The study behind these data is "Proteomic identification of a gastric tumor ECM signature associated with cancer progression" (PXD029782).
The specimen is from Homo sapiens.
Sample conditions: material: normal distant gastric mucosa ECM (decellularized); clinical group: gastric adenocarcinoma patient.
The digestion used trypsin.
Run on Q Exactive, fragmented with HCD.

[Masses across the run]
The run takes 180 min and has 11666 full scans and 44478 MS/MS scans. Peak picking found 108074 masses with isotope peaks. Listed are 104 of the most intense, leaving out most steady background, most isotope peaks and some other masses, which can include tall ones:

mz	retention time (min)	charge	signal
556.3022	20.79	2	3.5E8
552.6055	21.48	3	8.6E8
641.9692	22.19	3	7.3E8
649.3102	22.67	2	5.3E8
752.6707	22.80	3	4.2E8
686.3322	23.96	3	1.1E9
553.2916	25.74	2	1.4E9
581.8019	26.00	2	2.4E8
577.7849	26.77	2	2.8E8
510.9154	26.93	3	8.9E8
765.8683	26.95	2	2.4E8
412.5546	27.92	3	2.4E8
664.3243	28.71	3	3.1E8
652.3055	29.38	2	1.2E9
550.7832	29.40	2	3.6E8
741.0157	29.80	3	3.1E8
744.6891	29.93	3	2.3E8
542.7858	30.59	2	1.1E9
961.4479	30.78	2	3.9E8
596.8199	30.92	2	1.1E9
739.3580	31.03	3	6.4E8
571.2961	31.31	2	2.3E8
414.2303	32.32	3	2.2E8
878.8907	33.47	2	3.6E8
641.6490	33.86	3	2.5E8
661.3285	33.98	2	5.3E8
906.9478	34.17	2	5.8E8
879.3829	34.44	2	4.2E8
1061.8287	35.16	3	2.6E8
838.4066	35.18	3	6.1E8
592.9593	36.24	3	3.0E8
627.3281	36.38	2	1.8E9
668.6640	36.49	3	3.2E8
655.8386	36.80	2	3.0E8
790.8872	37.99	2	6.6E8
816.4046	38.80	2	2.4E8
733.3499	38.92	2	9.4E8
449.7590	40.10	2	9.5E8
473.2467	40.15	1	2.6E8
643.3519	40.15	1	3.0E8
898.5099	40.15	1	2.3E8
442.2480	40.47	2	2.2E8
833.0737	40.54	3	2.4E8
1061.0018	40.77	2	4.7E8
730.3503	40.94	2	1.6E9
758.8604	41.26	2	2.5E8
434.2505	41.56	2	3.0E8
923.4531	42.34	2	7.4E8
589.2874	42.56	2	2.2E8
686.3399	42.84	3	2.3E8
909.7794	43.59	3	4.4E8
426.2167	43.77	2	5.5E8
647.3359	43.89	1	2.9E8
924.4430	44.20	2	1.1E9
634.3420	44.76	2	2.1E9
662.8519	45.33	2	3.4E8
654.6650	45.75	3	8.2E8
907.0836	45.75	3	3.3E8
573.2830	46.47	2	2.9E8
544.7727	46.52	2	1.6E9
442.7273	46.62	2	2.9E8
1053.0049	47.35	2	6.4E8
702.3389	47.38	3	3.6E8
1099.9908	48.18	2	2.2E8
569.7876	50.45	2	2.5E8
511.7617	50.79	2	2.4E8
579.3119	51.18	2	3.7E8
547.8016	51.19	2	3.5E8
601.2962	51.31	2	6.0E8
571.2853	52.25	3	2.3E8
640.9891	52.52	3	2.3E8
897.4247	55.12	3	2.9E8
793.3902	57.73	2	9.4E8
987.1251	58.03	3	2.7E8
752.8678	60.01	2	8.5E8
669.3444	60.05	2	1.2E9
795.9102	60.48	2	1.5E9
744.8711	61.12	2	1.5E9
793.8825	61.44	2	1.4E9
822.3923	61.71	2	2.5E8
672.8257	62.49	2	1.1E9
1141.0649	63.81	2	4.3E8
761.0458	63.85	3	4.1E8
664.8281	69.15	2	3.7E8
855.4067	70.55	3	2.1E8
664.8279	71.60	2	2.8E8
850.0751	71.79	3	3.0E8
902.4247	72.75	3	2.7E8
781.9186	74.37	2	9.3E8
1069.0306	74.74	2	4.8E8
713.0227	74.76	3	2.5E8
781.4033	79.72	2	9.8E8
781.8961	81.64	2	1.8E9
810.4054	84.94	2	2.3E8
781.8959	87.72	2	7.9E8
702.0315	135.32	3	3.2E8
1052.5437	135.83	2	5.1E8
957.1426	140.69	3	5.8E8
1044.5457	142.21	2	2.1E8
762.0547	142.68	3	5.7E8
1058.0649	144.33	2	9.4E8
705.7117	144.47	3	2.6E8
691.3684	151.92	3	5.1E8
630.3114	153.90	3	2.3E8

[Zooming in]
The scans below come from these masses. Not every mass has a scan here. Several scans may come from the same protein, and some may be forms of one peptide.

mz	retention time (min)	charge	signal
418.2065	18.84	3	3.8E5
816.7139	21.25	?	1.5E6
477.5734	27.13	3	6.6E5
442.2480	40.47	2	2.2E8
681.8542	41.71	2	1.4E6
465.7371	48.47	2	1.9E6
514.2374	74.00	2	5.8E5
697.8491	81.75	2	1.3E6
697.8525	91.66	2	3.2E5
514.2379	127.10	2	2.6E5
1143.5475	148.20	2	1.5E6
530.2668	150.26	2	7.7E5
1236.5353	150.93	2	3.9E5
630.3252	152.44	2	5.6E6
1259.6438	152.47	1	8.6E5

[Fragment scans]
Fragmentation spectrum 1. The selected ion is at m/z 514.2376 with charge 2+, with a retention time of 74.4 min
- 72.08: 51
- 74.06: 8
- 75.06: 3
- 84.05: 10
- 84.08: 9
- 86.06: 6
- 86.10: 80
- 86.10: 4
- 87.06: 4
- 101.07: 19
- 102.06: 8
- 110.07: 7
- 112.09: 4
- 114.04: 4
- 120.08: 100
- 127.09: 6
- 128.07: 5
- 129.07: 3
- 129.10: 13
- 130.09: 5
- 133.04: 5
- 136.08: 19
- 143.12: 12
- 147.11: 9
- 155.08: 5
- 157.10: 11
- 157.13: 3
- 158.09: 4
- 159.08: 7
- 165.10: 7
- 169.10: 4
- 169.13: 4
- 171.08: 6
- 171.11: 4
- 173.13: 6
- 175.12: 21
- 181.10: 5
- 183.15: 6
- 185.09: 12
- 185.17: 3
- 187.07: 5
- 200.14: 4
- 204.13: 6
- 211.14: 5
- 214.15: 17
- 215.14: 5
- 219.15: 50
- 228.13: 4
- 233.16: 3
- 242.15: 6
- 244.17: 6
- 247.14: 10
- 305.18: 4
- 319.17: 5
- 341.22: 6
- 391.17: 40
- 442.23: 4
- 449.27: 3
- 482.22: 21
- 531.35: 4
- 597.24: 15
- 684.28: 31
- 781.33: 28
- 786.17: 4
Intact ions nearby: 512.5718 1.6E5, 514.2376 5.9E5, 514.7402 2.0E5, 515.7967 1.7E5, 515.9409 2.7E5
Ions assigned: 72.08 -> imm V, 112.09 -> imm R-NH3, 120.08 -> imm F, 133.04 -> imm C(cam), 157.10 -> internal PS-CO, 158.09 -> y1-NH3, 175.12 -> y1, 185.09 -> internal PS, 219.15 -> a2, 247.14 -> b2, 391.17 -> y6++, 482.22 -> y3, 597.24 -> y4, 684.28 -> y5, 781.33 -> y6
Proposed sequence: VFPSDFC(+57.02)R (almost certain, 99%)

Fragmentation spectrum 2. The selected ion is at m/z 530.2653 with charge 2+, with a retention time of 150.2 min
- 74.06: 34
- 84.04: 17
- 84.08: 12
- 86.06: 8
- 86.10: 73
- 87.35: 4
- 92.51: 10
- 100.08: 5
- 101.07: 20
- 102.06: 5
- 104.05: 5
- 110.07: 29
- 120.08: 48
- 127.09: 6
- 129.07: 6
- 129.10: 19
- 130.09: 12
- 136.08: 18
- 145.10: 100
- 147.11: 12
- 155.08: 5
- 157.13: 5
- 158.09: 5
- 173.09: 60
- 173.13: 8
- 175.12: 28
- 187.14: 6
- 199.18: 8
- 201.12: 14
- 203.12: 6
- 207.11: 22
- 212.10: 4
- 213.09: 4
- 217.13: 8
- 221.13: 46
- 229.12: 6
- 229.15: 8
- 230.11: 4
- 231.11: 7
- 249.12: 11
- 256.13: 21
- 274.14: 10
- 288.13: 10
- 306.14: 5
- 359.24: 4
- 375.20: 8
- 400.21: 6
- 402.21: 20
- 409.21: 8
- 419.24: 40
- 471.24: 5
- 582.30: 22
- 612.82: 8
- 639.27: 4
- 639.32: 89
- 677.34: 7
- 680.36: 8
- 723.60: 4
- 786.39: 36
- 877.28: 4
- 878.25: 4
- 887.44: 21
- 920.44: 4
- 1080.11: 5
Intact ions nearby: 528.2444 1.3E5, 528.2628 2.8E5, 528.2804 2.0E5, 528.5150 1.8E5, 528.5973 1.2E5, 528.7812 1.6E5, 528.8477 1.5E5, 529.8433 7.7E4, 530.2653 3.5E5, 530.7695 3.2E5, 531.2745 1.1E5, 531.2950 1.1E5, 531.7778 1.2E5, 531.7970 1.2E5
Ions assigned: 74.06 -> a1, 120.08 -> imm F, 136.08 -> imm Y, 145.10 -> a2, 155.08 -> b2-H2O, 158.09 -> y1-NH3, 173.09 -> b2, 175.12 -> y1, 221.13 -> internal TF-CO, 231.11 -> internal TF-H2O, 249.12 -> internal TF, 256.13 -> b3-H2O, 274.14 -> b3, 288.13 -> internal TFG-H2O, 306.14 -> internal TFG, 402.21 -> y3-NH3, 419.24 -> y3, 582.30 -> y4, 639.32 -> y5, 786.39 -> y6, 887.44 -> y7
Proposed sequence: TATFGYPFR (almost certain, 99%)

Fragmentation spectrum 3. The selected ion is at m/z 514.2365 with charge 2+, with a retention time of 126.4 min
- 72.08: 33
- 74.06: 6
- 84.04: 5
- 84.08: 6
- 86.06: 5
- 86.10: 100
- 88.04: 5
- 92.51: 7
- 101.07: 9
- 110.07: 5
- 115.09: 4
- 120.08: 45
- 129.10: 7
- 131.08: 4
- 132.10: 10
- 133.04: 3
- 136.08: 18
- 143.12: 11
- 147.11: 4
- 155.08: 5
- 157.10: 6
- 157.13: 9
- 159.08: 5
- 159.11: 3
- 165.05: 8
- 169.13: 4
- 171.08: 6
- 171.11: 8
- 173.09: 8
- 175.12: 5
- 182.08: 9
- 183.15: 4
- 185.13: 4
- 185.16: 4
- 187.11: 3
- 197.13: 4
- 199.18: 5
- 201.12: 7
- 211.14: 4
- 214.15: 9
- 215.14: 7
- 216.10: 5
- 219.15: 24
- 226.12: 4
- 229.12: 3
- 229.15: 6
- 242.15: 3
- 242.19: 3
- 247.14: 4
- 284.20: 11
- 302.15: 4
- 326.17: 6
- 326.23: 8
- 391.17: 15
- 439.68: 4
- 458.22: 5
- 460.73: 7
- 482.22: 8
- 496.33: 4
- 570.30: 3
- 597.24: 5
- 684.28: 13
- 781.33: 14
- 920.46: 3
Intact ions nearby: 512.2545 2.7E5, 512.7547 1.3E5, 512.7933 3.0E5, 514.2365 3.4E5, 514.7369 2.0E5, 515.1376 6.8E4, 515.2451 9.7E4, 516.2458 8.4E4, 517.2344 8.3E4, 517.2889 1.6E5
The same precursor as scan 1, but 52 min later. Recurring here: scan 1's b2, y1, y3, y4, y5, y6 and y6++.
Ions assigned: 72.08 -> imm V, 88.04 -> imm D, 120.08 -> imm F, 133.04 -> imm C(cam), 175.12 -> y1, 219.15 -> a2, 247.14 -> b2, 391.17 -> y6++, 482.22 -> y3, 597.24 -> y4, 684.28 -> y5, 781.33 -> y6
Proposed sequence: VFPSDFC(+57.02)R (more likely than not, 80%)

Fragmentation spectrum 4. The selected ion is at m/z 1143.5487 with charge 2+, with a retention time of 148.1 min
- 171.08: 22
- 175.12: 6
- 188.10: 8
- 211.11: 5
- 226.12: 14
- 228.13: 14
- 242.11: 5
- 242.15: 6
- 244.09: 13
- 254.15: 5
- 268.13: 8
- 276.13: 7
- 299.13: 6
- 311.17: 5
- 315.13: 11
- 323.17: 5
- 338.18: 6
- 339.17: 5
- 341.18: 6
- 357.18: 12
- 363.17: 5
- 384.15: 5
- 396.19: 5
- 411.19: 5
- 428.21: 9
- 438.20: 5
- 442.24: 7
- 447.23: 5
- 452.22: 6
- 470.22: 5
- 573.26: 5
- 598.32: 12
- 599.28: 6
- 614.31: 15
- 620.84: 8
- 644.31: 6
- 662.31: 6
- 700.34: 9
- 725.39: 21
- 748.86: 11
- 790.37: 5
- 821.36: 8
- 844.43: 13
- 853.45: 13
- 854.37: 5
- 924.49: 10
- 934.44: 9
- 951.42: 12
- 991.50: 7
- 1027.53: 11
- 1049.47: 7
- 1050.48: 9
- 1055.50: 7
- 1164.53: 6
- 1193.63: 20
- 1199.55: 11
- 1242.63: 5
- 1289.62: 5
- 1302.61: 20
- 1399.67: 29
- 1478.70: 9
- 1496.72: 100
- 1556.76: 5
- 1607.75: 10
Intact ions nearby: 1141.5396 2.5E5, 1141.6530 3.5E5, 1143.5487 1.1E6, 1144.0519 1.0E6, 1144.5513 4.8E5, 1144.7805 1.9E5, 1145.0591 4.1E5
Ions assigned: 211.11 -> b2-NH3, 226.12 -> internal QP, 228.13 -> b2, 244.09 -> internal NE, 254.15 -> internal PGV, 276.13 -> internal FQ, 315.13 -> internal NEA, 323.17 -> internal QPP, 339.17 -> b3-H2O, 357.18 -> b3, 363.17 -> internal SFQ, 411.19 -> b4-NH3, 428.21 -> b4, 447.23 -> y3, 644.31 -> b6-H2O, 662.31 -> b6, 700.34 -> y12++, 748.86 -> y13++, 790.37 -> b7, 821.36 -> y6, 934.44 -> y7, 1049.47 -> y8, 1302.61 -> y11, 1399.67 -> y12, 1478.70 -> y13-H2O, 1496.72 -> y13, 1607.75 -> b15-H2O
Proposed sequence: LNEASFQPPPGVN(+0.98)IC(+57.02)DVNWK (almost certain, 98%)

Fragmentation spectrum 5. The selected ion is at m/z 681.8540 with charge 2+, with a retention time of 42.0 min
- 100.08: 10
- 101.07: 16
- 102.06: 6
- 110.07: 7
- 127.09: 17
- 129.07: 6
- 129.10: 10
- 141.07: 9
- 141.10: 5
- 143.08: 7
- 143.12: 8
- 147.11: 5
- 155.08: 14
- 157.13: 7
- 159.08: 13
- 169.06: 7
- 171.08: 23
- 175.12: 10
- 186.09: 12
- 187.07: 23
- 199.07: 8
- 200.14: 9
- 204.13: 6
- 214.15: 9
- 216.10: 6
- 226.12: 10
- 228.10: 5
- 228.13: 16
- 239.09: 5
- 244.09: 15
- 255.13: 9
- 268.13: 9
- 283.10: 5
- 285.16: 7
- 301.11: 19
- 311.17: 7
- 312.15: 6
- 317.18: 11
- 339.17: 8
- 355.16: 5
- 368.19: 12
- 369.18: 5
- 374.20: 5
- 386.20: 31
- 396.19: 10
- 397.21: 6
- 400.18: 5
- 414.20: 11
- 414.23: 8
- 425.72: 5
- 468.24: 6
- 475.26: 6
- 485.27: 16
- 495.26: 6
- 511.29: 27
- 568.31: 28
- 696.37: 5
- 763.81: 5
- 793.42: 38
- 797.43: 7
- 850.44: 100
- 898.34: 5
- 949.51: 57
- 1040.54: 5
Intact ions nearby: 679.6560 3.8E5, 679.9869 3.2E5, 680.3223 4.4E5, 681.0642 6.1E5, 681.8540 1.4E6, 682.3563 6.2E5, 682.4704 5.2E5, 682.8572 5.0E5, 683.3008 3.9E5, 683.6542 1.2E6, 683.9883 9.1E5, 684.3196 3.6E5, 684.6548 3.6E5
Ions assigned: 101.07 -> imm Q, 102.06 -> imm E, 127.09 -> internal GP-CO, 129.10 -> y1-H2O, 143.08 -> internal P(+15.99)G-CO, 147.11 -> y1, 155.08 -> internal GP, 159.08 -> a2, 169.06 -> b2-H2O, 171.08 -> internal P(+15.99)G, 186.09 -> internal QG, 187.07 -> b2, 216.10 -> a3, 226.12 -> internal PQ, 228.13 -> internal GGI, 244.09 -> b3, 268.13 -> internal GPP(+15.99), 283.10 -> b4-H2O, 301.11 -> b4, 386.20 -> a5, 396.19 -> b5-H2O, 397.21 -> y8++, 414.20 -> b5, 414.23 -> y4, 425.72 -> y9++, 475.26 -> y10++, 495.26 -> b6-H2O, 511.29 -> y5, 568.31 -> y6, 696.37 -> y7, 793.42 -> y8, 850.44 -> y9, 949.51 -> y10
Proposed sequence: GEGGIVGPQGPP(+15.99)GPK (about even, 45%); else GEGGIVGPQGPPGP(+15.99)K (less likely, 25%)
The peaks do not settle the modification site.

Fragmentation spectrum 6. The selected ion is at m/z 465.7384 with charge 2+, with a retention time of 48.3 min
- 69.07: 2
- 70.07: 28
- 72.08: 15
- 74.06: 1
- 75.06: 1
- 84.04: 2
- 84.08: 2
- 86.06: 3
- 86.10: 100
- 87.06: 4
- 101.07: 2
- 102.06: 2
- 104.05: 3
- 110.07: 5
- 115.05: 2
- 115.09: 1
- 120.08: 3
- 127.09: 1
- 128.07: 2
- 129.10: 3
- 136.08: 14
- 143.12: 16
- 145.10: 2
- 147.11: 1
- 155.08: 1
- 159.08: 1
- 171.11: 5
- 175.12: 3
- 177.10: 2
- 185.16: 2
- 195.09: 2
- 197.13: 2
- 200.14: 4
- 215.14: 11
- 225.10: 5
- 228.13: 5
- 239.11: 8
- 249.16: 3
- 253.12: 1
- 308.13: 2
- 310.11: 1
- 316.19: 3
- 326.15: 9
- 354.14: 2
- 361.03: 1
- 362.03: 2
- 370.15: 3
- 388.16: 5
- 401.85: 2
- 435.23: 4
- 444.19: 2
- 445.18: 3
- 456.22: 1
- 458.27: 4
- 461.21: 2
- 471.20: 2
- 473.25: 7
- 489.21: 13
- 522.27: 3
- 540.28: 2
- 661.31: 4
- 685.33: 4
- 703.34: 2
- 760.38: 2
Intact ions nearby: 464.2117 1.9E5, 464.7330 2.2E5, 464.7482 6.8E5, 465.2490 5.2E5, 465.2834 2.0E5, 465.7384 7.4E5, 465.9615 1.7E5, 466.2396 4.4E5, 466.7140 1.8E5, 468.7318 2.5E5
Ions assigned: 70.07 -> imm P, 72.08 -> imm V, 74.06 -> imm T, 86.10 -> imm L/I, 87.06 -> a2, 110.07 -> imm H, 115.05 -> b2, 136.08 -> imm Y, 143.12 -> internal GI-CO, 171.11 -> internal GI, 197.13 -> y2-H2O, 200.14 -> a3, 215.14 -> y2, 225.10 -> internal SH, 228.13 -> b3, 239.11 -> internal HT, 308.13 -> internal SHT-H2O, 316.19 -> y3, 326.15 -> internal SHT, 370.15 -> internal YSH-H2O, 388.16 -> internal YSH, 435.23 -> y4-H2O, 489.21 -> internal YSHT, 522.27 -> y5-H2O, 540.28 -> y5, 685.33 -> y6-H2O, 703.34 -> y6
Proposed sequence: GGIYSHTPV (about even, 60%)

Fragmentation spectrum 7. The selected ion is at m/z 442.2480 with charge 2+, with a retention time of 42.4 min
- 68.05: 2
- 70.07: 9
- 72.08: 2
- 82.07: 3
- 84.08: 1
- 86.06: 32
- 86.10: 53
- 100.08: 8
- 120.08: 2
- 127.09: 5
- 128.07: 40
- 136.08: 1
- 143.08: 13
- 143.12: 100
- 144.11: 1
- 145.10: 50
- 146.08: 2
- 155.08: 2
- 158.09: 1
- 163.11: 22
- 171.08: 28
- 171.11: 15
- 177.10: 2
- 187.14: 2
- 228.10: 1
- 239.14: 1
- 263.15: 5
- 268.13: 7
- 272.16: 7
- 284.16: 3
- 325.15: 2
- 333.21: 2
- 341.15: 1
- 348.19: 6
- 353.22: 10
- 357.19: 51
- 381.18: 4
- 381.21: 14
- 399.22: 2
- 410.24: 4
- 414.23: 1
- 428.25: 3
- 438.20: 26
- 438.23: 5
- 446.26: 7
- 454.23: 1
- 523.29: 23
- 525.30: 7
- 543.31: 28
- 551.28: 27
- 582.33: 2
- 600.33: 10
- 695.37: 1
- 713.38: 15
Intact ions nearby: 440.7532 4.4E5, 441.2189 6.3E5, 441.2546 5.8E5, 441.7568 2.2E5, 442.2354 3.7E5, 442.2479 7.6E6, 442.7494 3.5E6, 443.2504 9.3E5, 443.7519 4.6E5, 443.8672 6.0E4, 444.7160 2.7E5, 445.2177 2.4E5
Ions assigned: 70.07 -> imm P, 84.08 -> imm K-NH3, 86.10 -> imm L/I, 143.08 -> internal P(+15.99)G-CO, 143.12 -> a2, 171.08 -> internal P(+15.99)G, 171.11 -> b2, 272.16 -> y5++, 284.16 -> b3, 357.19 -> y7++, 454.23 -> b5, 543.31 -> y5, 600.33 -> y6, 713.38 -> y7
Proposed sequence: GLP(+15.99)GP(+15.99)IGP(+15.99)K (about even, 45%)

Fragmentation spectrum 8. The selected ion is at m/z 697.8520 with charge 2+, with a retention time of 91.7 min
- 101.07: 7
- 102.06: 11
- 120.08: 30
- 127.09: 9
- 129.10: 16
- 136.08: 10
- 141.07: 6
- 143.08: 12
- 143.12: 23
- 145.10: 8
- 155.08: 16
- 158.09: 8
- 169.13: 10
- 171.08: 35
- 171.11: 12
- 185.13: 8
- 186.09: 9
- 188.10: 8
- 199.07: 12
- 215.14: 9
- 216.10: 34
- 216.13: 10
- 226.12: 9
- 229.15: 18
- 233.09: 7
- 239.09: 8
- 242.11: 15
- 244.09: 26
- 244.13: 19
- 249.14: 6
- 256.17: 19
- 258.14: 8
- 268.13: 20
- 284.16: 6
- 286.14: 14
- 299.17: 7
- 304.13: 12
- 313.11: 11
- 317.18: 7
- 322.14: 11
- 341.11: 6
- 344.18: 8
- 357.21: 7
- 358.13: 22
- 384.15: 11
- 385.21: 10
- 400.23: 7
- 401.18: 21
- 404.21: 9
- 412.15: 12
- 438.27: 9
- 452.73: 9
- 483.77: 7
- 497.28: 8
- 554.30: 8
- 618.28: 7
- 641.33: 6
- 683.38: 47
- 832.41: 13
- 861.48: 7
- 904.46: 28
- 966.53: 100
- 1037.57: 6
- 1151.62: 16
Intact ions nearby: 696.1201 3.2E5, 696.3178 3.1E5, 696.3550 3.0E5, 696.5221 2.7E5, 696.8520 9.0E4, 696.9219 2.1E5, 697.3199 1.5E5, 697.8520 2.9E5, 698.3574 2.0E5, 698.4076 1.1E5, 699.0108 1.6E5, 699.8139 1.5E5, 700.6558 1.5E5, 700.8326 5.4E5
Ions assigned: nothing assigned
Proposed sequence: no reliable match

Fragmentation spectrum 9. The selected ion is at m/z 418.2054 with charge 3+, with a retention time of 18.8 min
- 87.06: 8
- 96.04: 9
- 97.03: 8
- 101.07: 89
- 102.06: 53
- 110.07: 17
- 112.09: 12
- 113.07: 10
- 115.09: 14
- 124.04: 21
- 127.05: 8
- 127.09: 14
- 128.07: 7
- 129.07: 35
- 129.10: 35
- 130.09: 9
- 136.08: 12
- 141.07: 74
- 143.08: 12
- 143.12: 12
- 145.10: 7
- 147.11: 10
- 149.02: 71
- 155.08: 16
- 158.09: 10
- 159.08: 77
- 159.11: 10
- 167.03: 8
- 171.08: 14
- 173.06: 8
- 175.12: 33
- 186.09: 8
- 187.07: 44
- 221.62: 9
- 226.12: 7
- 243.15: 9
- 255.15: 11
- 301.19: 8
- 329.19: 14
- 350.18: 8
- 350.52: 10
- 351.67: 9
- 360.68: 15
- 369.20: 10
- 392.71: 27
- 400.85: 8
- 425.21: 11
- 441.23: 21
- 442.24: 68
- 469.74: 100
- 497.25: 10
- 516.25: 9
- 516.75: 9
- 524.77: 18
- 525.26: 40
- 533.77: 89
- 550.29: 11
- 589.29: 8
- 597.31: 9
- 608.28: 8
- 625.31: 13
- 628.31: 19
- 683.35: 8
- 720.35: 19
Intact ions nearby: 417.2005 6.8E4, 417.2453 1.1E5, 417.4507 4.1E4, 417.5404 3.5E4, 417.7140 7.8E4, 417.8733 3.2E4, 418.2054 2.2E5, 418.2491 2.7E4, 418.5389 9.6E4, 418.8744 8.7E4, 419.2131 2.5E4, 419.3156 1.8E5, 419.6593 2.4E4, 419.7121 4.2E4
Ions assigned: 101.07 -> imm Q, 102.06 -> imm E, 112.09 -> imm R-NH3, 127.09 -> internal GP-CO, 143.08 -> internal P(+15.99)G-CO, 155.08 -> internal GP, 158.09 -> y1-NH3, 159.08 -> a2, 171.08 -> internal P(+15.99)G, 175.12 -> y1, 186.09 -> internal QG, 187.07 -> b2, 221.62 -> y4++, 255.15 -> y2-NH3, 329.19 -> y3, 392.71 -> y7++, 425.21 -> y4-NH3, 441.23 -> y8++, 442.24 -> y4, 469.74 -> y9++, 524.77 -> y10-H2O++, 525.26 -> y10-NH3++, 533.77 -> y10++, 589.29 -> y11-H2O++, 597.31 -> a6, 608.28 -> b6-NH3, 625.31 -> b6, 628.31 -> y6
Proposed sequence: GEQGPRGEP(+15.99)GPR (highly likely, 90%)

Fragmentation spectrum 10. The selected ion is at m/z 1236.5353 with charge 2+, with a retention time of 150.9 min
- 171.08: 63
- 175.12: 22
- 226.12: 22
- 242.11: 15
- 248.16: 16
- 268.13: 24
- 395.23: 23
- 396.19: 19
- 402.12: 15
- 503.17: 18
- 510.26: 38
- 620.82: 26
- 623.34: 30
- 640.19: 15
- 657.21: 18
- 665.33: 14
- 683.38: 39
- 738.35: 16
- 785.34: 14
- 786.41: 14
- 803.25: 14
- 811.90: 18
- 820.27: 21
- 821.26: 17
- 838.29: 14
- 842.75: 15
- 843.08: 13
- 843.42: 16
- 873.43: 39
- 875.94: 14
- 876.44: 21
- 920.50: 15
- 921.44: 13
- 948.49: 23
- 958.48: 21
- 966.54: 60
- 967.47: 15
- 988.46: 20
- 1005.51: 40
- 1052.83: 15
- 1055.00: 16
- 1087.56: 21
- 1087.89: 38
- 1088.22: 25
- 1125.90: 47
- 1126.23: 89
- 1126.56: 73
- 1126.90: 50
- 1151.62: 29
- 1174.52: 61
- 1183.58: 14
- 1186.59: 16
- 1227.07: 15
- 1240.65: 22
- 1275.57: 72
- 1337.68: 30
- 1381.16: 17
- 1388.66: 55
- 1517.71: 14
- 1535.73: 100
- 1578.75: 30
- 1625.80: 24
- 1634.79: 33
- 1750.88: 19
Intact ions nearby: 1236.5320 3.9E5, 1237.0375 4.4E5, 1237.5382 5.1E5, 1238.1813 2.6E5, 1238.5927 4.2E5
Ions assigned: 248.16 -> y2, 395.23 -> y3, 402.12 -> internal NDGD, 503.17 -> b5, 510.26 -> y4, 623.34 -> y5, 657.21 -> b7-H2O, 786.41 -> y6, 820.27 -> b8-H2O, 821.26 -> b8-NH3, 838.29 -> b8, 873.43 -> y7, 988.46 -> y8, 1174.52 -> y10, 1275.57 -> y11, 1388.66 -> y12, 1517.71 -> y13-H2O, 1535.73 -> y13, 1634.79 -> y14
Proposed sequence: N(+0.98)GTNDGDYVFLTGEDSYLN(+0.98)FTK (highly likely, 85%); else NGTN(+0.98)DGDYVFLTGEDSYLN(+0.98)FTK (less likely, 10%)
The peaks do not settle the modification site.

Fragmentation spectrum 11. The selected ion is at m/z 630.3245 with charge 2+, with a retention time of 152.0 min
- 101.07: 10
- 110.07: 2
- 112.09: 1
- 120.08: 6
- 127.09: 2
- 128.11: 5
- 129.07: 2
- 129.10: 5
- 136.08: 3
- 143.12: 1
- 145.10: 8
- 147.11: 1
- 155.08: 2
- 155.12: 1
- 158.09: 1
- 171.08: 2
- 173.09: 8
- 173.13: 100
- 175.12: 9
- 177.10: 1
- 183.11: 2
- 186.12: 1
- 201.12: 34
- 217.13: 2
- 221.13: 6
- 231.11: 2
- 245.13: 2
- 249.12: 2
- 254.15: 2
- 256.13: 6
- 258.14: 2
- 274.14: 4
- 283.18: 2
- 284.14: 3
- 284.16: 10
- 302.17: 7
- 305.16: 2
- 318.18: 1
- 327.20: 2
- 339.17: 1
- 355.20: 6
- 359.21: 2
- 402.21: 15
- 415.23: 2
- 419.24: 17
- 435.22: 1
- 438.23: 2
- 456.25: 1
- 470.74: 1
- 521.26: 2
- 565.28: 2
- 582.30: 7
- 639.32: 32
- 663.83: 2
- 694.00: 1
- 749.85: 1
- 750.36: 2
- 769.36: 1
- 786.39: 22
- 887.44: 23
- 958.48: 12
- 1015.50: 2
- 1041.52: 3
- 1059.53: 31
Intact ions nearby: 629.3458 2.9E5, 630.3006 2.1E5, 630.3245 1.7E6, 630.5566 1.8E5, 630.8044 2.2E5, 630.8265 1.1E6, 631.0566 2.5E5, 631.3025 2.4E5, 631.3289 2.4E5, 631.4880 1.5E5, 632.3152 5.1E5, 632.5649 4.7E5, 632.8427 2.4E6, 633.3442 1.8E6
Against scan 2, this peptide measures about 200.12 Da heavier. Recurring here: scan 2's y1, y3, y4, y5, y6 and y7.
Ions assigned: 112.09 -> imm R-NH3, 120.08 -> imm F, 136.08 -> imm Y, 145.10 -> internal TA-CO, 155.08 -> internal TA-H2O, 158.09 -> y1-NH3, 173.09 -> internal TA, 173.13 -> a2, 175.12 -> y1, 183.11 -> b2-H2O, 201.12 -> b2, 217.13 -> internal PF-CO, 221.13 -> internal TF-CO, 231.11 -> internal TF-H2O, 245.13 -> internal PF, 249.12 -> internal TF, 256.13 -> internal TAT-H2O, 274.14 -> internal TAT, 284.16 -> b3-H2O, 302.17 -> b3, 305.16 -> y2-NH3, 355.20 -> b4-H2O, 402.21 -> y3-NH3, 419.24 -> y3, 435.22 -> y7-H2O++, 456.25 -> b5-H2O, 470.74 -> y8-H2O++, 521.26 -> y9-H2O++, 565.28 -> y4-NH3, 582.30 -> y4, 639.32 -> y5, 769.36 -> y6-NH3, 786.39 -> y6, 887.44 -> y7, 958.48 -> y8, 1041.52 -> y9-H2O, 1059.53 -> y9
Proposed sequence: TVTATFGYPFR (almost certain, 99%)

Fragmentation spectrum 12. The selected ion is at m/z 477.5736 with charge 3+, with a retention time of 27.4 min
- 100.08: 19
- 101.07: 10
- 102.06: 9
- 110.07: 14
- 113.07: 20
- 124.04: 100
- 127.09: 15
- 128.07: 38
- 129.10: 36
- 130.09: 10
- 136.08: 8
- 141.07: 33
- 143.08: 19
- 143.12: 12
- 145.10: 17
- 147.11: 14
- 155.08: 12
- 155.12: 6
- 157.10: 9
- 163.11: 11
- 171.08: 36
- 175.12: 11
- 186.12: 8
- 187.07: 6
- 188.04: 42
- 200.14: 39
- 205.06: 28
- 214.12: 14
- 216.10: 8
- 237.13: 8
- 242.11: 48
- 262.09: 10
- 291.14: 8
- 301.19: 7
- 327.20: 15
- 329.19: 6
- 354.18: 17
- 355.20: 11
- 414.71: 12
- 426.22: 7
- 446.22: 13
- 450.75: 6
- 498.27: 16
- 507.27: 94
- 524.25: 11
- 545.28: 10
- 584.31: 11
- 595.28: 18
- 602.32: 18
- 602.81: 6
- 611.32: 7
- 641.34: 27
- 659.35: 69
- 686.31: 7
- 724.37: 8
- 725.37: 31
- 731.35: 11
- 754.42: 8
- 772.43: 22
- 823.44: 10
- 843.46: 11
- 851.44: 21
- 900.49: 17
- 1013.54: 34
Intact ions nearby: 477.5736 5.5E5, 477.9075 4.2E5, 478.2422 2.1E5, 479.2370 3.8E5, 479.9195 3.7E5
Ions assigned: 102.06 -> imm E, 129.10 -> y1-H2O, 130.09 -> y1-NH3, 141.07 -> b2-CH4SO, 147.11 -> y1, 205.06 -> b2, 214.12 -> internal GGV, 242.11 -> internal P(+15.99)GA, 262.09 -> b3, 354.18 -> b5-CH4SO, 355.20 -> internal P(+15.99)GAL, 450.75 -> y9++, 498.27 -> y10-H2O++, 507.27 -> y10++, 524.25 -> b7-CH4SO, 584.31 -> y5-H2O, 595.28 -> b8-CH4SO, 602.32 -> y5, 641.34 -> y6-H2O, 659.35 -> y6, 754.42 -> y7-H2O, 772.43 -> y7, 843.46 -> y8, 900.49 -> y9, 1013.54 -> y10
Proposed sequence: GM(+15.99)GGVP(+15.99)GALGP(+15.99)RGEK (more likely than not, 75%)

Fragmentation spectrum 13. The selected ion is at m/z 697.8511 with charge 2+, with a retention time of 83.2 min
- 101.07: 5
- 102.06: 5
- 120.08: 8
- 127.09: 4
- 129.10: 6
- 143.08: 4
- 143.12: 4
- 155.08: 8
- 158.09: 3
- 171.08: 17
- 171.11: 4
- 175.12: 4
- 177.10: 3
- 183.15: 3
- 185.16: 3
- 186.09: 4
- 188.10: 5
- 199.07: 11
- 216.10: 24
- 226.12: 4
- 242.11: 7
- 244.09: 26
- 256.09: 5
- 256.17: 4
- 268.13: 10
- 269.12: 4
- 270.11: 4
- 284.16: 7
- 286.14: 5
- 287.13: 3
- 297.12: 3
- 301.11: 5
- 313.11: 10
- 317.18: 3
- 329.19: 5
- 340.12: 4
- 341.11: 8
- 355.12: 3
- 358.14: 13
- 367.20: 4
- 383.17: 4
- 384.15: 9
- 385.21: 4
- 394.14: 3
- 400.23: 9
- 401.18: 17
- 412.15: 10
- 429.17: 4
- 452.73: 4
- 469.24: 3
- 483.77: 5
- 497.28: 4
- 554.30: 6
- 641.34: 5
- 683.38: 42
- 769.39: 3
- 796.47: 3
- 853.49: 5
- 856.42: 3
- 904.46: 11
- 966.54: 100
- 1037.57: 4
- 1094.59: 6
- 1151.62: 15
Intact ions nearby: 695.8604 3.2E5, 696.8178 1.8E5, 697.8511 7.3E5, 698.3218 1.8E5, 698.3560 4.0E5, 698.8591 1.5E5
Ions assigned: nothing assigned
Proposed sequence: unidentified

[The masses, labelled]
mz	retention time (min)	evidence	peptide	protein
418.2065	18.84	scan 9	GEQGPRGEP(+15.99)GPR	COL8A1
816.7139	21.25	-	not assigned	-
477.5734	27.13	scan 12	GM(+15.99)GGVP(+15.99)GALGP(+15.99)RGEK (uncertain)	COL8A1, if the peptide is right
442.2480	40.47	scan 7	GLP(+15.99)GP(+15.99)IGP(+15.99)K (only a guess)	COL8A1, if the peptide is right
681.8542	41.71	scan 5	GEGGIVGPQGPP(+15.99)GPK (only a guess)	COL8A1, if the peptide is right
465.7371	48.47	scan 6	GGIYSHTPV (uncertain)	TINAGL1, if the peptide is right
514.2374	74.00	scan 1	VFPSDFC(+57.02)R	SCARB2
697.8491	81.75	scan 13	not assigned	-
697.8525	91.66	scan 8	not assigned	-
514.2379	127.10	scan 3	VFPSDFC(+57.02)R (uncertain)	SCARB2, if the peptide is right
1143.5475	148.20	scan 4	LNEASFQPPPGVN(+0.98)IC(+57.02)DVNWK	SYPL1
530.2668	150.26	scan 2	TATFGYPFR	SYPL1
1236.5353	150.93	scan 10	N(+0.98)GTNDGDYVFLTGEDSYLN(+0.98)FTK (site uncertain)	SCARB2
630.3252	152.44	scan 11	TVTATFGYPFR	SYPL1
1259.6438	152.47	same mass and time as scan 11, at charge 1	TVTATFGYPFR	SYPL1

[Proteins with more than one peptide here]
- Scans 1 and 10: 2 peptides of Lysosome membrane protein 2 (SCARB2, Q14108). These scans cover residues 206-227 and 268-275 of its 478 residues. Scan 3 may belong here too.
- Scans 2, 4 and 11: 3 peptides of Synaptophysin-like protein 1 (SYPL1, Q16563). These scans cover residues 73-103 of its 259 residues.